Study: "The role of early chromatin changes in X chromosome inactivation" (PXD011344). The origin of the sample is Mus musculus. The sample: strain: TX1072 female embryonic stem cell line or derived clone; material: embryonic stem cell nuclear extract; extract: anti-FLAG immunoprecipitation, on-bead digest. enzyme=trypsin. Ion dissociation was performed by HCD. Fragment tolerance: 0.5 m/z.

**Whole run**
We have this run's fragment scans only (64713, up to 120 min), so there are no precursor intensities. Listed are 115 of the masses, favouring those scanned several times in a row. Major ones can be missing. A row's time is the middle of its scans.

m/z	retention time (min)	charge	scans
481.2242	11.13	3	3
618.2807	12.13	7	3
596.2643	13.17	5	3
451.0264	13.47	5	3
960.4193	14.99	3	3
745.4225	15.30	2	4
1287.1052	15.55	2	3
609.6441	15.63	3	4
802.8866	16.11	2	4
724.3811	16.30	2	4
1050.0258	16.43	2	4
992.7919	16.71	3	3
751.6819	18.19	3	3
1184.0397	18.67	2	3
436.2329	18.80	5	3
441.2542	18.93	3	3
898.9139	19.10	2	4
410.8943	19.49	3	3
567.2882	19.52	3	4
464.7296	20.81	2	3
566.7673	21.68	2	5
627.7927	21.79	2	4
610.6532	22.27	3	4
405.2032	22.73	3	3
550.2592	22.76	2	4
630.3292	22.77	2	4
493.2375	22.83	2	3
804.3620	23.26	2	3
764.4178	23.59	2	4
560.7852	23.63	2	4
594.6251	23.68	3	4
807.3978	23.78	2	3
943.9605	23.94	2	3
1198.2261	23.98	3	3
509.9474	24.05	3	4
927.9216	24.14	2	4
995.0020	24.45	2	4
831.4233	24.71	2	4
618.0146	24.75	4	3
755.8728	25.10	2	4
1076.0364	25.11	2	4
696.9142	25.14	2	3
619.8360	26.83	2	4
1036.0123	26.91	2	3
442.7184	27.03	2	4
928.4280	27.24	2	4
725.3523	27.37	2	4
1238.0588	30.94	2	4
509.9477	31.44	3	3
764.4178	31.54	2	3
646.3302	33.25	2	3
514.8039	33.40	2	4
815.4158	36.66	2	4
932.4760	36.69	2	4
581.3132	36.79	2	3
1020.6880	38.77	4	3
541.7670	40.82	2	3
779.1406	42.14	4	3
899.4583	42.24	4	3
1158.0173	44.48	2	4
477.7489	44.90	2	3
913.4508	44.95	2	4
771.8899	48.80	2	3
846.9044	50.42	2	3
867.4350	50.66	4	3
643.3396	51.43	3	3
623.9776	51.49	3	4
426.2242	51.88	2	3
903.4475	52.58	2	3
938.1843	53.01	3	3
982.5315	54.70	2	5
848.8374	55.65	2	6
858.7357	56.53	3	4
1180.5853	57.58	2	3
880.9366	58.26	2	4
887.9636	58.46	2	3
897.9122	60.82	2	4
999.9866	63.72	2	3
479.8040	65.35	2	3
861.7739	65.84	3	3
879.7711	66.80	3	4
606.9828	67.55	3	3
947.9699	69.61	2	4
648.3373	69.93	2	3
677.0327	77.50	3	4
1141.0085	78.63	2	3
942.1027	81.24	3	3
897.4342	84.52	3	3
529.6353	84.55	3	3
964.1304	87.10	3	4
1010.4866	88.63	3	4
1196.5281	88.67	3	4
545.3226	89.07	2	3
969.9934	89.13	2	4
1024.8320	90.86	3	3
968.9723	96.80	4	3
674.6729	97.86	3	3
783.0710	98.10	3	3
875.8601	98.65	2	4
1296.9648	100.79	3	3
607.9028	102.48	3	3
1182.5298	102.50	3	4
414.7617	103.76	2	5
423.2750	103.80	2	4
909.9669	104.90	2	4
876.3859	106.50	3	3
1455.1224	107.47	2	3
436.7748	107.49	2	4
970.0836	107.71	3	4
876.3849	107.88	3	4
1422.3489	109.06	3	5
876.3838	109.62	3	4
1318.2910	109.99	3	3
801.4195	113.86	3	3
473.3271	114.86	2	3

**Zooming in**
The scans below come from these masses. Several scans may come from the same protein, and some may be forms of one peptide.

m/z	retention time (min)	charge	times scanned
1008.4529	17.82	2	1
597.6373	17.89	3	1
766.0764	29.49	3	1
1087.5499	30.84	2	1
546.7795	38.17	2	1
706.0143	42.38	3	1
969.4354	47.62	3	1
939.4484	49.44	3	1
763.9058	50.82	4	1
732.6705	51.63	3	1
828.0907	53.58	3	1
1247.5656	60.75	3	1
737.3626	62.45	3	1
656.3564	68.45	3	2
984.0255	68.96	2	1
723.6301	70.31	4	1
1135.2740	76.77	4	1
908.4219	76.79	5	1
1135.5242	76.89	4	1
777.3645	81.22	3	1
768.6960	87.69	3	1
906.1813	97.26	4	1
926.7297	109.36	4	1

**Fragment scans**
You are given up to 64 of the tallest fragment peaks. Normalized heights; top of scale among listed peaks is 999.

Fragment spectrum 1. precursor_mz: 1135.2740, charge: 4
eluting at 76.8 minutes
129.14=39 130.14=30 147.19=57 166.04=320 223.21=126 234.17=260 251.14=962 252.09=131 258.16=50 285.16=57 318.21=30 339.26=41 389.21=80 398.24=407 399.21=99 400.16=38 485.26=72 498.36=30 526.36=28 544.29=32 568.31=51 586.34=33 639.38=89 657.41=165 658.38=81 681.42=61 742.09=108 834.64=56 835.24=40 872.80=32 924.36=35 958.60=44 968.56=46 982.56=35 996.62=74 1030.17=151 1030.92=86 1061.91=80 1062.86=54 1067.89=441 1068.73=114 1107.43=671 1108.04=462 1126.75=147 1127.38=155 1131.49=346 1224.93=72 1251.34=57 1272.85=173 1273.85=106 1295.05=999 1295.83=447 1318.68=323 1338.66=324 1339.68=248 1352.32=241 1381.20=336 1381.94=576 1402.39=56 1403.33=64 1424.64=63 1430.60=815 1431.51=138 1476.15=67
Top candidate: IHFSTAPIQVFSTYSNEDYDRRNEDVDPMAASAEYELEK 0.99
Ions assigned: y33^3 = 1295.05 | b2 = 251.14 | y24^2 = 1430.60 | b27^3 = 1067.89 | b3 = 398.24 | y36^3 = 1381.20 | y12 = 1338.66 | y34^3 = 1318.68 | b4-18^2 or b2-17 = 234.17 | y12 isotope = 1339.68 | y35^3 = 1352.32 | b6 = 657.41 | a2 = 223.21 | y19^3 = 742.09 | b3 isotope = 399.21 | b6-18 = 639.38 | b6 isotope = 658.38 | y3 = 389.21 | b4 = 485.26 | y5 = 681.42 | y21^2 = 1251.34 | y1 = 147.19 | b5-18 = 568.31 | y2-18 = 258.16 | y8 = 968.56 | y1-18 = 129.14 | b5 = 586.34 | y22^3 = 872.80 | b9^2 = 498.36

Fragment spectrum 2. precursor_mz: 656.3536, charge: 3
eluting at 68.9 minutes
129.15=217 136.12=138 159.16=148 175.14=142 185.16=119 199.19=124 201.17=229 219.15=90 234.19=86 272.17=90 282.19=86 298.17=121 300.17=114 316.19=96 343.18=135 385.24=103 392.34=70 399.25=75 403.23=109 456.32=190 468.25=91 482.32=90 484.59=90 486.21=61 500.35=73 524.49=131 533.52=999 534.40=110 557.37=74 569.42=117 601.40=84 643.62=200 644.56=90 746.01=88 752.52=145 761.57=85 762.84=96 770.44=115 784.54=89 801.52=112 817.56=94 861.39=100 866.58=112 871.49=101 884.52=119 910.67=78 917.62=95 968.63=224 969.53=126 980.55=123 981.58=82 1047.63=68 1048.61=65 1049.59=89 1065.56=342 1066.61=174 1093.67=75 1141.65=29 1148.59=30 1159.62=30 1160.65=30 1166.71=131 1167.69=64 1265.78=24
Top candidate: DSISPTTVTPPSQSLLAPR 0.99
Ions assigned: y10^2 = 533.52 | y10 = 1065.56 | y9 = 968.63 | y4 = 456.32 | y10 isotope = 1066.61 | y1 = 175.14 | y3 = 343.18 | y11 = 1166.71 | y10-18^2 = 524.49 | y9 isotope = 969.53 | b3-18 = 298.17 | b9-18 = 884.52 | y5 = 569.42 | b8 = 801.52 | b4 = 403.23 | b4-18 = 385.24 | y8 = 871.49 | b3 = 316.19 | y18-18^2 = 917.62 | y16-18^2 = 817.56 | y2 = 272.17 | b5-18 = 482.32 | y7 = 784.54 | b6 = 601.40 | y10-18 = 1047.63 | y11 isotope = 1167.69 | y11-18 = 1148.59 | y12 = 1265.78

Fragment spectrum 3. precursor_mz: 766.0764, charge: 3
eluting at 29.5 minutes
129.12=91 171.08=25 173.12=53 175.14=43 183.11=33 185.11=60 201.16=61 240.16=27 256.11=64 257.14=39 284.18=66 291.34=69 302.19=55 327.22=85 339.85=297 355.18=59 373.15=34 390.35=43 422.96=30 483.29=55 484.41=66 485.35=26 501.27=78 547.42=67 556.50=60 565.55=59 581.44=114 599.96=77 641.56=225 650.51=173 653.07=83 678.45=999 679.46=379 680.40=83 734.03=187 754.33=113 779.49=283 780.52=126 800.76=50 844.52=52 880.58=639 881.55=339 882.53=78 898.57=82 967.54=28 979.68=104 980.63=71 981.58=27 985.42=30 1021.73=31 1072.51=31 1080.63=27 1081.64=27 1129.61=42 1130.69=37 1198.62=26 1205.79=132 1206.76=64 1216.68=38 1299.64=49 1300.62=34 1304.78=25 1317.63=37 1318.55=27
Top candidate: EATAQKPTASSGSTVTTPPPLVR 0.99
Ions assigned: y6 = 678.45 | y8 = 880.58 | y6 isotope = 679.46 | y8 isotope = 881.55 | y6^2 = 339.85 | y7 = 779.49 | b14-18^2 = 650.51 | y7 isotope = 780.52 | y5 = 581.44 | y9 = 979.68 | b9 or y18^2 = 898.57 | b5 = 501.27 | y9 isotope = 980.63 | y5^2 = 291.34 | y4 = 484.41 | b3-18 = 284.18 | b2 = 201.16 | b4-18 = 355.18 | b12^2 = 565.55 | b3 = 302.19 | b5-18 = 483.29 | a2 = 173.12 | b14-18 = 1299.64 | y7^2 = 390.35 | y1 = 175.14 | b12 = 1129.61 | b13 = 1216.68 | b14 = 1317.63 | b12 isotope = 1130.69 | b4 = 373.15 | b2-18 = 183.11 | b11 = 1072.51 | b10 = 985.42 | b10-18 = 967.54 | y10 = 1080.63 | b14 isotope = 1318.55 | y4 isotope = 485.35 | b13-18 = 1198.62

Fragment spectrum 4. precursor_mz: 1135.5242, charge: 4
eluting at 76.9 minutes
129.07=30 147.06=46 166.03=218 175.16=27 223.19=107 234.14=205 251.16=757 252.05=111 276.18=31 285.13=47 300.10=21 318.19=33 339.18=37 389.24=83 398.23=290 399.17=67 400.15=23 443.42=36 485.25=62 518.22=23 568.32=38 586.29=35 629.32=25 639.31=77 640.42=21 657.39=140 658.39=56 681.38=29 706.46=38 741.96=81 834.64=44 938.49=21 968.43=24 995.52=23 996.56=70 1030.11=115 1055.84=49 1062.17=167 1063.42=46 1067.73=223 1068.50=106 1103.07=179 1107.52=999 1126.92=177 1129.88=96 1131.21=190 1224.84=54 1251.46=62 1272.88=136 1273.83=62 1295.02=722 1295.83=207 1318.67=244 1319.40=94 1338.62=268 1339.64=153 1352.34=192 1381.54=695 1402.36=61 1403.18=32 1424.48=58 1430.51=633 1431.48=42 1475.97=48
Top candidate: IHFSTAPIQVFSTYSNEDYDRRNEDVDPMAASAEYELEK isolated at M+1 0.60; alternatively IHFSTAPIQVFSTYSNEDYDRRN[Deamidated]EDVDPMAASAEYELEK 0.10
Ions assigned (best match): b2 = 251.16 | y33^3 = 1295.02 | y24^2 = 1430.51 | b3 = 398.23 | y12 = 1338.62 | y34^3 = 1318.67 | b27^3 = 1067.73 | b4-18^2 or b2-17 = 234.14 | y35^3 = 1352.34 | prec-18^4 = 1131.21 | y19-18^2 = 1103.07 | y12 isotope = 1339.64 | b6 = 657.39 | a2 = 223.19 | y3 = 389.24 | y19^3 = 741.96 | b6-18 = 639.31 | b3 isotope = 399.17 | b4 = 485.25 | b6 isotope = 658.39 | y38^3 = 1475.97 | y1 = 147.06 | b5-18 = 568.32 | b5 = 586.29 | y2 = 276.18 | y1-18 = 129.07 | y5 = 681.38 | a6 = 629.32 | y8 = 968.43 | b9 = 995.52 | y4 = 518.22 | b6-18 isotope = 640.42

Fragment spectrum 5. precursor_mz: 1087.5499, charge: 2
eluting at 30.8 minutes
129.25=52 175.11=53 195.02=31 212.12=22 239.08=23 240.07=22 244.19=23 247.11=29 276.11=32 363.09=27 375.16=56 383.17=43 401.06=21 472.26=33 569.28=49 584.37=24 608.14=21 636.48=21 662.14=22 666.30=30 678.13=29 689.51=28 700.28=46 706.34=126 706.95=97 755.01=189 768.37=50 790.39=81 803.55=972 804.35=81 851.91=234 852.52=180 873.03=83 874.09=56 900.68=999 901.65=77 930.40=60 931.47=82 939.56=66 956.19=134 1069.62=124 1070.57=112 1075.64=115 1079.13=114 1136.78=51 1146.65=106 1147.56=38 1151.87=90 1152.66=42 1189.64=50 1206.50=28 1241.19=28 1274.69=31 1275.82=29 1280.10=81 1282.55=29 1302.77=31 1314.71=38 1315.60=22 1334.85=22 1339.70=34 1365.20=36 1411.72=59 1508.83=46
Top candidate: VFQPPPPPPAPSGDGATEKER 0.99
Ions assigned: y18^2 = 900.68 | y16^2 = 803.55 | y17^2 = 851.91 | y15^2 = 755.01 | y14^2 = 706.34 | y11 = 1146.65 | y7 = 790.39 | b9-18 = 939.56 | y14 = 1411.72 | b3 = 375.16 | y1 = 175.11 | b5 = 569.28 | y15 = 1508.83 | y11 isotope = 1147.56 | y13 = 1314.71 | b4 = 472.26 | b6 = 666.30 | b2 = 247.11 | y13 isotope = 1315.60

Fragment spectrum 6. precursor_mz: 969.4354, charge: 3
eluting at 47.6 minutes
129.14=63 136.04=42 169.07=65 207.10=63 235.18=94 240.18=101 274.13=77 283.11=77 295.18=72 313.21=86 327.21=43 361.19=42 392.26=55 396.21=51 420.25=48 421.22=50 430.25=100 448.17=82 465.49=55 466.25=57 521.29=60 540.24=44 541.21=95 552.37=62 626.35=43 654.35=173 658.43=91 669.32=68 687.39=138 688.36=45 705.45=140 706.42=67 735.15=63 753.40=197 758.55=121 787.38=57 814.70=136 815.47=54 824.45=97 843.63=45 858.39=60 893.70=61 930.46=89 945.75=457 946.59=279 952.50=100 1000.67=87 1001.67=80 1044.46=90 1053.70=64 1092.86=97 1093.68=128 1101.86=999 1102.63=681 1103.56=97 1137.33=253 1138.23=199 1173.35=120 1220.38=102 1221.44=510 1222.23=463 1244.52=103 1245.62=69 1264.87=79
Top candidate: FSGSSPAAPSQPQGLSYAEDAAEHENMK 0.99
Ions assigned: y20^2 = 1101.86 | y23^2 = 1221.44 | y17^2 = 945.75 | y21^2 = 1137.33 | b8 = 705.45 | b8-18 = 687.39 | y23^3 = 814.70 | y21^3 = 758.55 | y10 = 1173.35 | y11 = 1244.52 | b2 = 235.18 | y5 = 658.43 | y9 = 1044.46 | b5-18 = 448.17 | y24^2 = 1264.87 | b3-18 = 274.13 | y11 isotope = 1245.62 | b8 isotope = 706.42 | y1-18 = 129.14 | a2 = 207.10 | y7 = 858.39 | y4 = 521.29 | b5 = 466.25 | y6 = 787.38 | y8^2 = 465.49 | y3 = 392.26 | b8-18 isotope = 688.36 | y24^3 = 843.63 | imm Y = 136.04 | b4-18 = 361.19

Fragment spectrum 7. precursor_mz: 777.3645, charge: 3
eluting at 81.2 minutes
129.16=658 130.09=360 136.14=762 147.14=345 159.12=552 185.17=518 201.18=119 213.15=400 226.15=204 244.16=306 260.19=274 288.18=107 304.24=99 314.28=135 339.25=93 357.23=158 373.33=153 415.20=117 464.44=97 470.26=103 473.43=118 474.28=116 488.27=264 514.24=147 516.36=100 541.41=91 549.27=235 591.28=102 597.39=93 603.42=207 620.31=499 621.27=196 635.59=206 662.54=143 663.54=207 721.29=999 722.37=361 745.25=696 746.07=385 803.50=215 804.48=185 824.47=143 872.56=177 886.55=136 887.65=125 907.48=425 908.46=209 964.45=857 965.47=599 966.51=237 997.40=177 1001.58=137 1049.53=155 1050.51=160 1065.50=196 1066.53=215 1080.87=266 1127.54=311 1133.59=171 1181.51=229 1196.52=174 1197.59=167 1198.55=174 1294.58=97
Top candidate: KAGLGPTEEEATGEEEWNSAPK 0.35; alternatively KIYQEEEMPESGAGSEFNRK isolated at M+1 0.10
Different peptides fit this precursor.
Ions assigned (best match): b3^2 or y1-18 = 129.16 | imm W = 159.12 | y1 = 147.14 | y2 = 244.16 | y2-18 = 226.15 | y5 = 516.36 | a7 = 597.39

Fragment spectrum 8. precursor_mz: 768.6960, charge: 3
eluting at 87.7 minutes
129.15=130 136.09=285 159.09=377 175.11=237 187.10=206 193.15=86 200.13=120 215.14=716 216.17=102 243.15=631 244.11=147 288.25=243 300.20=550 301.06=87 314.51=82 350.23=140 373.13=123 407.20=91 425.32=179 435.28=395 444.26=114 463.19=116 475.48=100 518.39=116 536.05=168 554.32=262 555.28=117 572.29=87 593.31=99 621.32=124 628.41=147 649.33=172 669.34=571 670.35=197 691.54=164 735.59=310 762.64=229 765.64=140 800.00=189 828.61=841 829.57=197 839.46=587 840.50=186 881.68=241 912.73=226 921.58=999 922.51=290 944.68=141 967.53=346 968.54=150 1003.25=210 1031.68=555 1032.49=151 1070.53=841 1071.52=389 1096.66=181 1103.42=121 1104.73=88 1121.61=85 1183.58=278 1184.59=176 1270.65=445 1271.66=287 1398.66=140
Top candidate: LEGYWGEAQSLCQAVDEHLR 0.99
Ions assigned: y16^2 = 921.58 | y9 = 1070.53 | y15^2 = 828.61 | a2 = 215.14 | b2 = 243.15 | y7 = 839.46 | y5 = 669.34 | y18^2 = 1031.68 | b3 = 300.20 | y11 = 1270.65 | a4 = 435.28 | y9 isotope = 1071.52 | imm W = 159.09 | y8 = 967.53 | y13^2 = 735.59 | y11 isotope = 1271.66 | imm Y = 136.09 | y10 = 1183.58 | y4 = 554.32 | y2 = 288.25 | y1 = 175.11 | y17^2 = 1003.25 | y5 isotope = 670.35 | y14^2 = 800.00 | y7 isotope = 840.50 | y3 = 425.32 | y10 isotope = 1184.59 | b5 = 649.33 | y9^2 = 536.05 | y8 isotope = 968.54 | y12 = 1398.66 | a5 = 621.32 | y4 isotope = 555.28 | b4 = 463.19 | y3-18 = 407.20 | b10 = 1121.61

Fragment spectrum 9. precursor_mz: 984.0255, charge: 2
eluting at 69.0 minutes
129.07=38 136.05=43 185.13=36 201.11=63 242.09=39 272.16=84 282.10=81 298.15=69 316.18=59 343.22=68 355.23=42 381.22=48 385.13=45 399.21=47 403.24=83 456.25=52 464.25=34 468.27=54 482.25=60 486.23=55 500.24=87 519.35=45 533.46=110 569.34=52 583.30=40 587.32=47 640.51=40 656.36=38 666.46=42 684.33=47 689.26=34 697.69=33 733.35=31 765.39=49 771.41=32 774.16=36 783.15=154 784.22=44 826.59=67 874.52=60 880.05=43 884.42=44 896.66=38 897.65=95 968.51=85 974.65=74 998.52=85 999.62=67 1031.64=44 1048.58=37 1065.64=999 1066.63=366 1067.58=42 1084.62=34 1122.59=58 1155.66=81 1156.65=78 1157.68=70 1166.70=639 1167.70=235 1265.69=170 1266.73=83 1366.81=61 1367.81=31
The same neutral mass as scan 2, in a different charge state and at about the same time. Shared peaks include that scan's y3, y4, y5, y9, y10, y10^2, y11 and y12.
Top candidate: DSISPTTVTPPSQSLLAPR 0.99
Ions assigned: y10 = 1065.64 | y11 = 1166.70 | y10 isotope = 1066.63 | y11 isotope = 1167.70 | y12 = 1265.69 | y15^2 = 783.15 | y10^2 = 533.46 | b5 = 500.24 | y9 = 968.51 | y2 = 272.16 | y12 isotope = 1266.73 | b4 = 403.24 | a12 = 1155.66 | b3-18 = 298.15 | y3 = 343.22 | y16^2 = 826.59 | y13 = 1366.81 | b5-18 = 482.25 | b3 = 316.18 | y5 = 569.34 | y4 = 456.25 | b7-18 = 684.33 | b4-18 = 385.13 | b9-18 = 884.42 | b6-18 = 583.30 | y6 = 656.36 | y10-17 = 1048.58 | b2-18 = 185.13 | y13 isotope = 1367.81

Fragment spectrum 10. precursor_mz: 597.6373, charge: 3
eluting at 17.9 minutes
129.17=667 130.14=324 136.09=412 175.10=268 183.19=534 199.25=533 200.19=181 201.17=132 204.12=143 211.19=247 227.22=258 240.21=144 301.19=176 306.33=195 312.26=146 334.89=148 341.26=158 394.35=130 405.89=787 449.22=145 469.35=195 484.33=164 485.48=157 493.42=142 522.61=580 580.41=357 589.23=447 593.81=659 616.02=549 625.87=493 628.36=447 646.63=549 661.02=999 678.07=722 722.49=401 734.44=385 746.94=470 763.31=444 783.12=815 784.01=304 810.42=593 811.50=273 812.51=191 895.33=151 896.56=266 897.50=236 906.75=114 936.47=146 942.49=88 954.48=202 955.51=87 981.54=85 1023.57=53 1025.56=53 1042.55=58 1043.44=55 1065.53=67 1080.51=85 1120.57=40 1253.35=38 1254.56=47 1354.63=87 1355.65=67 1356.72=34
Top candidate: LIPITGGNAGSPEDQHGK 0.99
Ions assigned: y16^2 = 783.12 | y7^2 = 405.89 | y14^2 = 678.07 | y1-18 = 129.17 | y7 = 810.42 | y16^3 = 522.61 | a2 = 199.25 | y15^2 = 734.44 | y7 isotope = 811.50 | b2 = 227.22 | y9 = 954.48 | b3-18 = 306.33 | y4 = 469.35 | y3 = 341.26 | y8^2 = 449.22 | y2 = 204.12 | y9 isotope = 955.51 | y14 = 1354.63 | b11 = 981.54 | y14 isotope = 1355.65 | y10 = 1025.56 | y13 = 1253.35

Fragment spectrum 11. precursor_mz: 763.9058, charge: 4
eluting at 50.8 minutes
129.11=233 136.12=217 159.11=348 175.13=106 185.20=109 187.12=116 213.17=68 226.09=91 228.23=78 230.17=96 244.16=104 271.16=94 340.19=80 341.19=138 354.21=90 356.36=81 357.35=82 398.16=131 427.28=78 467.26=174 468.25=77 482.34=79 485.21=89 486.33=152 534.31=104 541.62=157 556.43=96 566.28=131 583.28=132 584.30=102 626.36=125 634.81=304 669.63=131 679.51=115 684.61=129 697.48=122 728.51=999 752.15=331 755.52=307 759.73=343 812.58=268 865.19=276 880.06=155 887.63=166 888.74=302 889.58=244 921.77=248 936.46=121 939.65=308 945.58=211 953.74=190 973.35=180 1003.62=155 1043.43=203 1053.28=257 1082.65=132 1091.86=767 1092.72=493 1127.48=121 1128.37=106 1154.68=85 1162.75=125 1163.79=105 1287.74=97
Top candidate: QTQGSVQAAPGWIELKAPNLHEALHQTK 0.99
Ions assigned: y19^3 = 728.51 | y19^2 = 1091.86 | imm W = 159.11 | prec-18^4 = 759.73 | y20^3 = 752.15 | y15^2 = 865.19 | y16^2 = 921.77 | y1-18 = 129.11 | y8-18 = 945.58 | y18^2 = 1043.43 | b3-17 = 341.19 | b6-18 = 583.28 | b4-17 = 398.16 | y5 = 626.36 | y21^2 = 1162.75 | y6 = 697.48 | y20^2 = 1127.48 | y14^3 = 534.31 | y11 = 1287.74 | b2 or y2-18 = 230.17 | b3-18 = 340.19 | y8^2 = 482.34 | b2-17 = 213.17

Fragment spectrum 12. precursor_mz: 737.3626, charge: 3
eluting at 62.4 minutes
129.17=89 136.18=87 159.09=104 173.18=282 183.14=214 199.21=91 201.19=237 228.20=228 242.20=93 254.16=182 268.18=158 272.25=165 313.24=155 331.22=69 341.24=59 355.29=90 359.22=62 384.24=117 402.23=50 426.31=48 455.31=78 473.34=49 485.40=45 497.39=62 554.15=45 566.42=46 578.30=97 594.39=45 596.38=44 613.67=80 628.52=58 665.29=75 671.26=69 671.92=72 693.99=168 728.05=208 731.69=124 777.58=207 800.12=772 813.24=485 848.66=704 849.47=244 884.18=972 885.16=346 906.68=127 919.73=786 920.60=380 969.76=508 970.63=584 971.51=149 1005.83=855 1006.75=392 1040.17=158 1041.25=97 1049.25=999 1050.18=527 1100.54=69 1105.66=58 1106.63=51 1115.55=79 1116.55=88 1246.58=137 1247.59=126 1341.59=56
Top candidate: ISATAAAAVLS[Dehydrated]REPYM[Oxidation]CVQCK 0.45; alternatively ISATAAAAVLSRE[Dehydrated]PYM[Oxidation]CVQCK 0.40
The peaks do not settle the modification site.
Ions assigned (best match): y20^2 = 1049.25 | y16^2 = 884.18 | y19^2 = 1005.83 | y17^2 = 919.73 | y15^2 = 848.66 | y18^2 = 969.76 | y14^2 = 813.24 | a2 = 173.18 | b2 = 201.19 | b2-18 = 183.14 | y12^2 = 728.05 | y13^2 = 777.58 | b3-18 = 254.16 | b3 = 272.25 | y20-18^2 = 1040.17 | prec-18^3 = 731.69 | b4-18 = 355.29 | y1-18 = 129.17 | y9 = 1116.55 | imm Y = 136.18 | y11^2 = 671.26 | b6-18 = 497.39 | y11 = 1341.59

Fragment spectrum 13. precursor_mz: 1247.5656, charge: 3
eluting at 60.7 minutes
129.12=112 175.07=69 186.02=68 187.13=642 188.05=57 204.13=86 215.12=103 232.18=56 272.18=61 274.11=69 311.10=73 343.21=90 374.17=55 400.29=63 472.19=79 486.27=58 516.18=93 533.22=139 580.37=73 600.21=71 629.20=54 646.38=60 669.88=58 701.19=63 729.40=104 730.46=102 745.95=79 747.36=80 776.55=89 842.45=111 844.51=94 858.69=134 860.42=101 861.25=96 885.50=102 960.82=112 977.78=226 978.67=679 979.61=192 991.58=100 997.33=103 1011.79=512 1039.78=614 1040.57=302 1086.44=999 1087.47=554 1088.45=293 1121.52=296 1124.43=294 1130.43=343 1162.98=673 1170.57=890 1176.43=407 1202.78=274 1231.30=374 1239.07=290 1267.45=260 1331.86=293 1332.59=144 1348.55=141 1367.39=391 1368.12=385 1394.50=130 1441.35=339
Top candidate: TIQGSMELFAEEYYPSSDRN[Deamidated]LQASHGSSEQYSK 0.15; alternatively TIQGSMELFAEEYYPSSDRNLQ[Deamidated]ASHGSSEQYSK 0.10
The peaks do not settle the modification site.
Ions assigned (best match): a2 = 187.13 | y19^2 = 1039.78 | y31^3 = 1176.43 | y24^2 = 1367.39 | y25^2 = 1441.35 | y20^2 = 1121.52 | y23^2 = 1331.86 | y22^2 = 1267.45 | y1-18 = 129.12 | b8-18 = 842.45 | b7-18 = 729.40 | b2 = 215.12 | y8 = 885.50 | b8 = 860.42 | y18^2 = 991.58 | b3 = 343.21 | b7 = 747.36 | b6-18 = 600.21 | b4 = 400.29 | b7^2 = 374.17

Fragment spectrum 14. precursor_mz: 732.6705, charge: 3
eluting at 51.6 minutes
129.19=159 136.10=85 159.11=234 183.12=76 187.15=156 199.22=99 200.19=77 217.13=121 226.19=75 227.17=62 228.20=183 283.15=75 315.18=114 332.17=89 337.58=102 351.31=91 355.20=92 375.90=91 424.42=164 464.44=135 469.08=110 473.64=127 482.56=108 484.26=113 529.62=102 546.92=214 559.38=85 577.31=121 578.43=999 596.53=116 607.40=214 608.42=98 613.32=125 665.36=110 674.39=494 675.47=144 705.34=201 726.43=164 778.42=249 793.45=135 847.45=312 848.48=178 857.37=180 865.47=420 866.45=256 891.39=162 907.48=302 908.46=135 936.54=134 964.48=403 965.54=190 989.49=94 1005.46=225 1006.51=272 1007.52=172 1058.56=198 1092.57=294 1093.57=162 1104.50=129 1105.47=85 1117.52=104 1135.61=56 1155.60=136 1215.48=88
Top candidate: GSYRGGSISVQVNSVKFDS[Phospho]E 0.95
Ions assigned: b6 = 578.43 | b9 = 865.47 | b10 = 964.48 | b9-18 = 847.45 | y8-98 = 907.48 | b11 = 1092.57 | y9-98 = 1006.51 | b9 isotope = 866.45 | b8 = 778.42 | y8 = 1005.46 | y5-98 = 607.40 | b11^2 = 546.92 | y5 = 705.34 | b10 isotope = 965.54 | y9-98 isotope = 1007.52 | b11 isotope = 1093.57 | y7 = 891.39 | y8-98 isotope = 908.46 | y7-98 = 793.45 | y9 = 1104.50 | y2-98 = 217.13 | y4 = 577.31 | b12^2 = 596.53 | y2 = 315.18 | b7 = 665.36 | y5-98 isotope = 608.42 | y3-98 = 332.17 | imm Y = 136.10 | y9 isotope = 1105.47

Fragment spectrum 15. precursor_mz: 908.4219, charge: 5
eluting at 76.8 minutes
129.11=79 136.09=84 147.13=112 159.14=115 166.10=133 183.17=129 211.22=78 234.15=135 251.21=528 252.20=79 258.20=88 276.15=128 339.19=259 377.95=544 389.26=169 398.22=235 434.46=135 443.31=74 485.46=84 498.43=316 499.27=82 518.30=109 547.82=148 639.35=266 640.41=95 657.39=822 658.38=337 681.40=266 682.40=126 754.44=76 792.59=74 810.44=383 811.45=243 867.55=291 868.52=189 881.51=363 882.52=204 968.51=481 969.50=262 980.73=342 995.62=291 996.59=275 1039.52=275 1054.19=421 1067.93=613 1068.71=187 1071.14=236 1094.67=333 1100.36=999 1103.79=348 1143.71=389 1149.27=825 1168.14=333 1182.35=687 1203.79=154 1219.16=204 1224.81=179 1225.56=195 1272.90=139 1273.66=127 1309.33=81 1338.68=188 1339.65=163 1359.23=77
The same neutral mass as scan 1, in a different charge state and at about the same time. Recurring here: scan 1's b6, b9^2, b27^3, y1, y3, y5, y8 and y12.
Top candidate: IHFSTAPIQVFSTYSNEDYDRRNEDVDPMAASAEYELEK 0.99
Ions assigned: y29^3 = 1149.27 | b6 = 657.39 | y30^3 = 1182.35 | b27^3 = 1067.93 | b7^2 = 377.95 | b2 = 251.21 | y8 = 968.51 | b29^3 = 1143.71 | y6 = 810.44 | y7 = 881.51 | b6 isotope = 658.38 | b10 = 1094.67 | b9^2 = 498.43 | b9 = 995.62 | b8 = 867.55 | y9 = 1039.52 | y5 = 681.40 | b6-18 = 639.35 | y8 isotope = 969.50 | y6 isotope = 811.45 | y27^3 = 1071.14 | b3 = 398.22 | y7 isotope = 882.52 | b8 isotope = 868.52 | y12 = 1338.68 | y31^3 or b11-17 = 1224.81 | y3 = 389.26 | y12 isotope = 1339.65 | b10^2 = 547.82 | b8^2 = 434.46 | b2-17 or b4-18^2 = 234.15 | y2 = 276.15 | y5 isotope = 682.40 | y1 = 147.13 | y4 = 518.30 | b6-18 isotope = 640.41 | y2-18 = 258.20 | imm Y = 136.09 | y1-18 = 129.11 | b7 = 754.44 | y6-18 = 792.59

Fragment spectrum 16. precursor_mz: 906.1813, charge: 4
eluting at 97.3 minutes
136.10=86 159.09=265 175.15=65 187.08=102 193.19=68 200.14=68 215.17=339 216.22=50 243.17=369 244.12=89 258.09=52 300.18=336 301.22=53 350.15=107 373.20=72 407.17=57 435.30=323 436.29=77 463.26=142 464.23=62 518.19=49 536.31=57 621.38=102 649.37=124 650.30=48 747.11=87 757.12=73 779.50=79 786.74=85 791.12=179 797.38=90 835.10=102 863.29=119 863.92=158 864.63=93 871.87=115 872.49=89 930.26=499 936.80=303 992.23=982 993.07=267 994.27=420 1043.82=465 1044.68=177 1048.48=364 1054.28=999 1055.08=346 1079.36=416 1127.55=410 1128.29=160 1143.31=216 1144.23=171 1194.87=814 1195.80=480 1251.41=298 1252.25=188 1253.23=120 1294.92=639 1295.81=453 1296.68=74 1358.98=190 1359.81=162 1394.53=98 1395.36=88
Relative to scan 8, the neutral mass is about 1317.63 Da heavier. Recurring here: scan 8's b2, b3, b4, b5 and y1. Moved by the same mass, divided by the ion's charge: that scan's y9^2 to 1194.87 (y20^2 here), y13^2 to 1394.53 (y24^2 here).
Top candidate: LEGYWGEAQSLCQAVDEHLRETQAQYQALER 0.99
Ions assigned: y27^3 = 1054.28 | y26^3 = 992.23 | y20^2 = 1194.87 | y22^2 = 1294.92 | y24^3 = 930.26 | y17^2 = 1043.82 | y16^2 = 994.27 | y18^2 = 1079.36 | y29^3 = 1127.55 | b2 = 243.17 | a2 = 215.17 | b3 = 300.18 | y15^2 = 936.80 | y21^2 = 1251.41 | imm W = 159.09 | y19^2 = 1143.31 | y23^2 = 1358.98 | b4 = 463.26 | b5 = 649.37 | y14^2 = 871.87 | a5 = 621.38 | y24^2 = 1394.53 | y12^2 = 747.11 | imm Y = 136.10 | y6 = 779.50 | y1 = 175.15 | b5 isotope = 650.30

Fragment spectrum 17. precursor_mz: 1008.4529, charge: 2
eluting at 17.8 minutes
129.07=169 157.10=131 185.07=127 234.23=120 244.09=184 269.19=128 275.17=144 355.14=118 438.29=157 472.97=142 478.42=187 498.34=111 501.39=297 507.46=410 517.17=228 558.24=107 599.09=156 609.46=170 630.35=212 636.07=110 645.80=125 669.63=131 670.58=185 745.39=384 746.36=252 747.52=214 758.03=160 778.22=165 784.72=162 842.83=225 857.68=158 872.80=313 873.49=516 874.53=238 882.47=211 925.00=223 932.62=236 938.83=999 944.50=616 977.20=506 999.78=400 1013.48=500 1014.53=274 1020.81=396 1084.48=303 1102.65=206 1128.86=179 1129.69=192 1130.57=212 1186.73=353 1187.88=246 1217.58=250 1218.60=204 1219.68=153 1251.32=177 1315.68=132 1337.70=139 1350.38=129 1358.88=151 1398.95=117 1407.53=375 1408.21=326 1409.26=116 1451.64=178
Top candidate: GVDNGRAPDMAPEEVDESK 0.99
Ions assigned: b10 = 1013.48 | b10^2 = 507.46 | prec-18^2 = 999.78 | y16^2 = 872.80 | b11 = 1084.48 | b10 isotope = 1014.53 | y8 = 932.62 | b9 = 882.47 | y4 = 478.42 | b7 = 670.58 | a3 = 244.09 | a2 or y1-18 = 129.07 | b6 = 599.09 | b2 = 157.10 | y2 = 234.23

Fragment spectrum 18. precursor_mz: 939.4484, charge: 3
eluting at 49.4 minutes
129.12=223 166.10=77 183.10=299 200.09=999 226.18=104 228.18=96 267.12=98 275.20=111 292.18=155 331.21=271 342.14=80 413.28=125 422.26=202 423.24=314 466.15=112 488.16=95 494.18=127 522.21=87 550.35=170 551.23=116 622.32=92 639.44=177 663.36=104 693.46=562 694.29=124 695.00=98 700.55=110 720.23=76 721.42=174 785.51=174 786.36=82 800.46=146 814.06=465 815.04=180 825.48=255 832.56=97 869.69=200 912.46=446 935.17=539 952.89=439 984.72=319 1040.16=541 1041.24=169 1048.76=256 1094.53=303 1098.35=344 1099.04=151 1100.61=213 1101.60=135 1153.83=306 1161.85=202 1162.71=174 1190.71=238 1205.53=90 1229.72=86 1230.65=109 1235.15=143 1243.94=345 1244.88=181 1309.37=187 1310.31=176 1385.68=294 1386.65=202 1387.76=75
Top candidate: AQMYQVQVNQGPSPGMGDQHLQFQK 0.99
Ions assigned: b2 = 200.09 | y12^2 = 693.46 | y17^2 = 935.17 | y15^2 = 814.06 | y22^2 = 1243.94 | y20^2 = 1098.35 | y18^2 = 984.72 | b2-17 = 183.10 | y12 = 1385.68 | b3 = 331.21 | y19^2 = 1048.76 | b10 = 1190.71 | y1-18 = 129.12 | y9 = 1100.61 | y3 = 422.26 | y12 isotope = 1386.65 | y23^2 = 1309.37 | y14^2 = 785.51 | b6 = 721.42 | y4 = 550.35 | y6 = 800.46 | y9 isotope = 1101.60 | b4 = 494.18 | y2 = 275.20 | b11-17 = 1230.65 | y5 = 663.36 | b5 = 622.32 | b3^2 = 166.10

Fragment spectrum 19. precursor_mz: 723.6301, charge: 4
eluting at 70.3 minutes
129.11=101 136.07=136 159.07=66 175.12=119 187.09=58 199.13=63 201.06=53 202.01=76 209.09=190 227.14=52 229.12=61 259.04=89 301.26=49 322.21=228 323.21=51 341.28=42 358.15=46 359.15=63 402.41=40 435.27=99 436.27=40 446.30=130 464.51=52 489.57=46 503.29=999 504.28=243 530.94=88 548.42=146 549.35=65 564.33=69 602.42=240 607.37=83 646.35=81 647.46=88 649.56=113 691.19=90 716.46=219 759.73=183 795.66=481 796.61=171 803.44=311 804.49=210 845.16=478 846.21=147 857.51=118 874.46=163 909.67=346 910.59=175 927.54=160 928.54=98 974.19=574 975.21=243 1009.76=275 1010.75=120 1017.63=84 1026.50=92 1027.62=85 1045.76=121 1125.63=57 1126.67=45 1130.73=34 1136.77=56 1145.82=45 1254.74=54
Top candidate: AHLLLTDYVVQHQAVEEAASNVGSLAR 0.99
Ions assigned: y5 = 503.29 | b17^2 = 974.19 | b14^2 = 795.66 | b15^2 = 845.16 | b16^2 = 909.67 | y8 = 803.44 | b18^2 = 1009.76 | y5 isotope = 504.28 | y6 = 602.42 | b3 = 322.21 | y7 = 716.46 | b2 = 209.09 | y9 = 874.46 | b8 = 927.54 | b5 = 548.42 | imm Y = 136.07 | y4 = 446.30 | y1 = 175.12 | y9-17 or y24^3 = 857.51 | b6 = 649.56 | b4 = 435.27 | b9 = 1026.50 | b14^3 = 530.94 | b5 isotope = 549.35 | y2-17 = 229.12 | b10 = 1125.63 | b21-18^2 = 1136.77 | b10 isotope = 1126.67 | b21^2 = 1145.82 | y3-18 = 341.28 | b4 isotope = 436.27 | y8^2 = 402.41

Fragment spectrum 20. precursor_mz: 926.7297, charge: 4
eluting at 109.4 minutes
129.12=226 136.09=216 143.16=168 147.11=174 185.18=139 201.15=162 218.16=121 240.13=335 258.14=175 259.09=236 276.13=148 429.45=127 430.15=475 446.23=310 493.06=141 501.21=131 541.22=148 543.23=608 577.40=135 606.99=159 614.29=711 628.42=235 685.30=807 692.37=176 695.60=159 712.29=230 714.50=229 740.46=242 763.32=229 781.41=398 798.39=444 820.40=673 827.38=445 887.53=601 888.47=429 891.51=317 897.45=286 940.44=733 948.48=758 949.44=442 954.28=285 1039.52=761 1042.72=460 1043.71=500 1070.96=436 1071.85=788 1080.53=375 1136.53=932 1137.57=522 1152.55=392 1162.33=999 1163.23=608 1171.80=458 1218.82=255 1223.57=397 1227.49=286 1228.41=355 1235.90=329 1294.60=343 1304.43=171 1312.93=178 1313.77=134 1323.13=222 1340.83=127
Top candidate: VERLELFPVELEKDSEGLGISIIGMGAGADMGLEK isolated at M+1 0.90
Ions assigned: b21-18^2 = 1162.33 | y12 = 1136.53 | y10 = 948.48 | y8 = 820.40 | b7 = 887.53 | y12 isotope = 1137.57 | b18^2 = 1042.72 | y10 isotope = 949.44 | b19^2 = 1070.96 | b7 isotope = 888.47 | b21^3 = 781.41 | y9 = 891.51 | y4 = 446.23 | b22^2 = 1227.49 | b22-18^2 = 1218.82 | b6 = 740.46 | y2-17 = 259.09 | b19^3 = 714.50 | y7 = 763.32 | y1-18 = 129.12 | b24^2 = 1312.93 | y6 = 692.37 | y2-18 = 258.14 | y1 = 147.11 | a2 = 201.15 | b10^2 = 606.99 | b18^3 = 695.60 | y2 = 276.13 | b8^2 = 493.06 | y5 = 577.40

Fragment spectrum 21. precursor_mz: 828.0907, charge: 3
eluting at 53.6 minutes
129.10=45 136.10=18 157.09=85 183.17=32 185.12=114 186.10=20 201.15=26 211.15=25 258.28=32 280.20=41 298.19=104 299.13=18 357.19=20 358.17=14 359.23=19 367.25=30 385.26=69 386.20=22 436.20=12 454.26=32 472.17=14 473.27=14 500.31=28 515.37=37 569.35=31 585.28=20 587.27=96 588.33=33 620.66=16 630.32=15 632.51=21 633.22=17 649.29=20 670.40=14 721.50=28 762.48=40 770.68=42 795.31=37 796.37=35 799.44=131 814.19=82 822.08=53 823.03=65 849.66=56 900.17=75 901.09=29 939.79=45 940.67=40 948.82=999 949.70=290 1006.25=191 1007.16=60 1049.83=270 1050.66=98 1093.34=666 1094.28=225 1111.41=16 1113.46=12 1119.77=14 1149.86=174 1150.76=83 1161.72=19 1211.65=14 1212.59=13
Top candidate: SPISSDPTASVTNNPILSADRPSR 0.99
Ions assigned: y18^2 = 948.82 | y21^2 = 1093.34 | y20^2 = 1049.83 | y19^2 = 1006.25 | y22^2 = 1149.86 | y23^3 = 799.44 | b2 = 185.12 | b3 = 298.19 | b6 = 587.27 | a2 or y1-18 = 157.09 | y15^2 = 814.19 | y17^2 = 900.17 | b4 = 385.26 | y16^2 = 849.66 | y14^2 = 770.68 | b3-18 = 280.20 | y4 = 515.37 | b6 isotope = 588.33 | y4^2 = 258.28 | b5-18 = 454.26 | b6-18 = 569.35 | b4-18 = 367.25 | b4 isotope = 386.20 | a4 = 357.19

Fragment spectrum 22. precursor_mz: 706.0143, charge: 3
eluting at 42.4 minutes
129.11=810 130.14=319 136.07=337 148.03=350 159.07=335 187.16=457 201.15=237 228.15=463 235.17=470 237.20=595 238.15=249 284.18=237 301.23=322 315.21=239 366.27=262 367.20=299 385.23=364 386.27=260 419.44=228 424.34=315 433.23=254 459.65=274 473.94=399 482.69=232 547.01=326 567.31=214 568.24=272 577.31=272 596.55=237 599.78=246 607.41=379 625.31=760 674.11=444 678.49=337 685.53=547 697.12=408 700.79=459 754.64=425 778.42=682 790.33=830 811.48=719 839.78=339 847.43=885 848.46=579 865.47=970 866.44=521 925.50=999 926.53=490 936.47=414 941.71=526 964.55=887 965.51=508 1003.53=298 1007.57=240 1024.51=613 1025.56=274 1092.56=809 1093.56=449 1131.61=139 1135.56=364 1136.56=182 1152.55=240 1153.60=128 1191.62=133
Against scan 14, the neutral mass is about 79.97 Da lighter. Shared peaks include scan 14's b8, b9, b10, b11, b11^2 and b12^2. Shifted by that mass: scan 14's y2 to 235.17, y5 to 625.31, y7 to 811.48, y8 to 925.50, y9 to 1024.51.
Top candidate: GSYRGGSISVQVNSVKFDSE 0.99
Ions assigned: y8 = 925.50 | b9 = 865.47 | b10 = 964.55 | b9-18 = 847.43 | b11 = 1092.56 | y5 = 625.31 | y7 = 811.48 | b8 = 778.42 | y9 = 1024.51 | b9-18 isotope = 848.46 | b18^2 = 941.71 | b9 isotope = 866.44 | b10 isotope = 965.51 | y8 isotope = 926.53 | y2 = 235.17 | b11 isotope = 1093.56 | b14^2 = 697.12 | y1 = 148.03 | imm Y = 136.07 | b11^2 = 547.01 | y9 isotope = 1025.56 | b9^2 = 433.23 | y9-17 = 1007.57 | y10 = 1152.55 | b12^2 = 596.55 | b10^2 = 482.69 | b12 = 1191.62 | y10 isotope = 1153.60

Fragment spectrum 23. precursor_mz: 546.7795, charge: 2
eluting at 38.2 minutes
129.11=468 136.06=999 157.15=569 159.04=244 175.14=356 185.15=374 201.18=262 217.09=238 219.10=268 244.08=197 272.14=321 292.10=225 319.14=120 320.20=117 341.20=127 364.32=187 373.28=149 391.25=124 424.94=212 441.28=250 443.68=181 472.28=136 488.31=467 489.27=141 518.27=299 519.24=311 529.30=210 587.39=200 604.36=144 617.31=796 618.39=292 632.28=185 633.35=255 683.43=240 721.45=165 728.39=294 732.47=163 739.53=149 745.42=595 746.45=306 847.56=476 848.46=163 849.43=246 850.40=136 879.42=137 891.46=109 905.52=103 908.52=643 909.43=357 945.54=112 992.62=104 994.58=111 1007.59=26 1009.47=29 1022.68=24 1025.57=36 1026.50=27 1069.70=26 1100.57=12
Top candidate: ALYQECIPR 0.99
Ions assigned: imm Y = 136.06 | y5 = 617.31 | y7 = 908.52 | y6 = 745.42 | a2 or y1-18 = 157.15 | y4 = 488.31 | b2 = 185.15 | y7 isotope = 909.43 | y1 = 175.14 | y2 = 272.14 | y6 isotope = 746.45 | y6-17 = 728.39 | y5 isotope = 618.39 | b5-18 = 587.39 | y6^2 = 373.28 | y4 isotope = 489.27 | y7-17 = 891.46

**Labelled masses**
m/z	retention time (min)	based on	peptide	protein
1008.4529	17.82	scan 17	GVDNGRAPDMAPEEVDESK	Ppp1r9b
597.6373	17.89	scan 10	LIPITGGNAGSPEDQHGK	Tasor
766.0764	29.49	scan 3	EATAQKPTASSGSTVTTPPPLVR	Gatad2a
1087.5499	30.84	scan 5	VFQPPPPPPAPSGDGATEKER	Ppp1r9b
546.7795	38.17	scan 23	ALYQECIPR	Tet2
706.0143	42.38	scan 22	GSYRGGSISVQVNSVKFDSE	Nolc1
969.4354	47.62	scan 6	FSGSSPAAPSQPQGLSYAEDAAEHENMK	Fhod3
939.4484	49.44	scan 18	AQMYQVQVNQGPSPGMGDQHLQFQK	Tet2
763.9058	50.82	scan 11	QTQGSVQAAPGWIELKAPNLHEALHQTK	Tet2
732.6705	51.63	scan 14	GSYRGGSISVQVNSVKFDS[Phospho]E	Nolc1
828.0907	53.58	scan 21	SPISSDPTASVTNNPILSADRPSR	Med1
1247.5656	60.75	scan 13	TIQGSMELFAEEYYPSSDRN[Deamidated]LQASHGSSEQYSK (only a guess)	Tet2, if the peptide is right
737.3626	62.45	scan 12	ISATAAAAVLS[Dehydrated]REPYM[Oxidation]CVQCK (site uncertain)	Gatad2a
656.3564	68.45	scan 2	DSISPTTVTPPSQSLLAPR	Tet2
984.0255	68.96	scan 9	DSISPTTVTPPSQSLLAPR	Tet2
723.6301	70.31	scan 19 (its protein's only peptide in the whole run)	AHLLLTDYVVQHQAVEEAASNVGSLAR	Tmem39a (rests on one peptide)
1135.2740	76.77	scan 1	IHFSTAPIQVFSTYSNEDYDRRNEDVDPMAASAEYELEK	Ppp1r9b
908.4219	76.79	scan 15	IHFSTAPIQVFSTYSNEDYDRRNEDVDPMAASAEYELEK	Ppp1r9b
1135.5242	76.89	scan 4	IHFSTAPIQVFSTYSNEDYDRRNEDVDPMAASAEYELEK isolated at M+1 (uncertain)	Ppp1r9b, if the peptide is right
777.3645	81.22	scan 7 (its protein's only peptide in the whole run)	KAGLGPTEEEATGEEEWNSAPK (only a guess)	Timeless, if the peptide is right (rests on one peptide)
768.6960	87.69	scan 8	LEGYWGEAQSLCQAVDEHLR	Ppp1r9b
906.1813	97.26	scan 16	LEGYWGEAQSLCQAVDEHLRETQAQYQALER	Ppp1r9b
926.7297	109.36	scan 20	VERLELFPVELEKDSEGLGISIIGMGAGADMGLEK isolated at M+1	Ppp1r9b

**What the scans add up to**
- Scans 1, 5, 8, 15, 16, 17 and 20: 6 peptides of Neurabin-2 (Ppp1r9b, Q6R891). These scans cover residues 250-270, 365-383, 449-487, 489-523 and 723-753 of its 817 residues. Scan 4 may belong here too.
- Scans 2, 9, 11, 18 and 23: 4 peptides of Methylcytosine dioxygenase TET2 (Tet2, Q4JK59). These scans cover residues 373-391, 513-540 and 591-624 of its 1912 residues. Scan 13 may belong here too.
- Scans 3 and 12: 2 peptides of Transcriptional repressor p66 alpha (Gatad2a, Q8CHY6). These scans cover residues 169-191 and 400-420 of its 629 residues.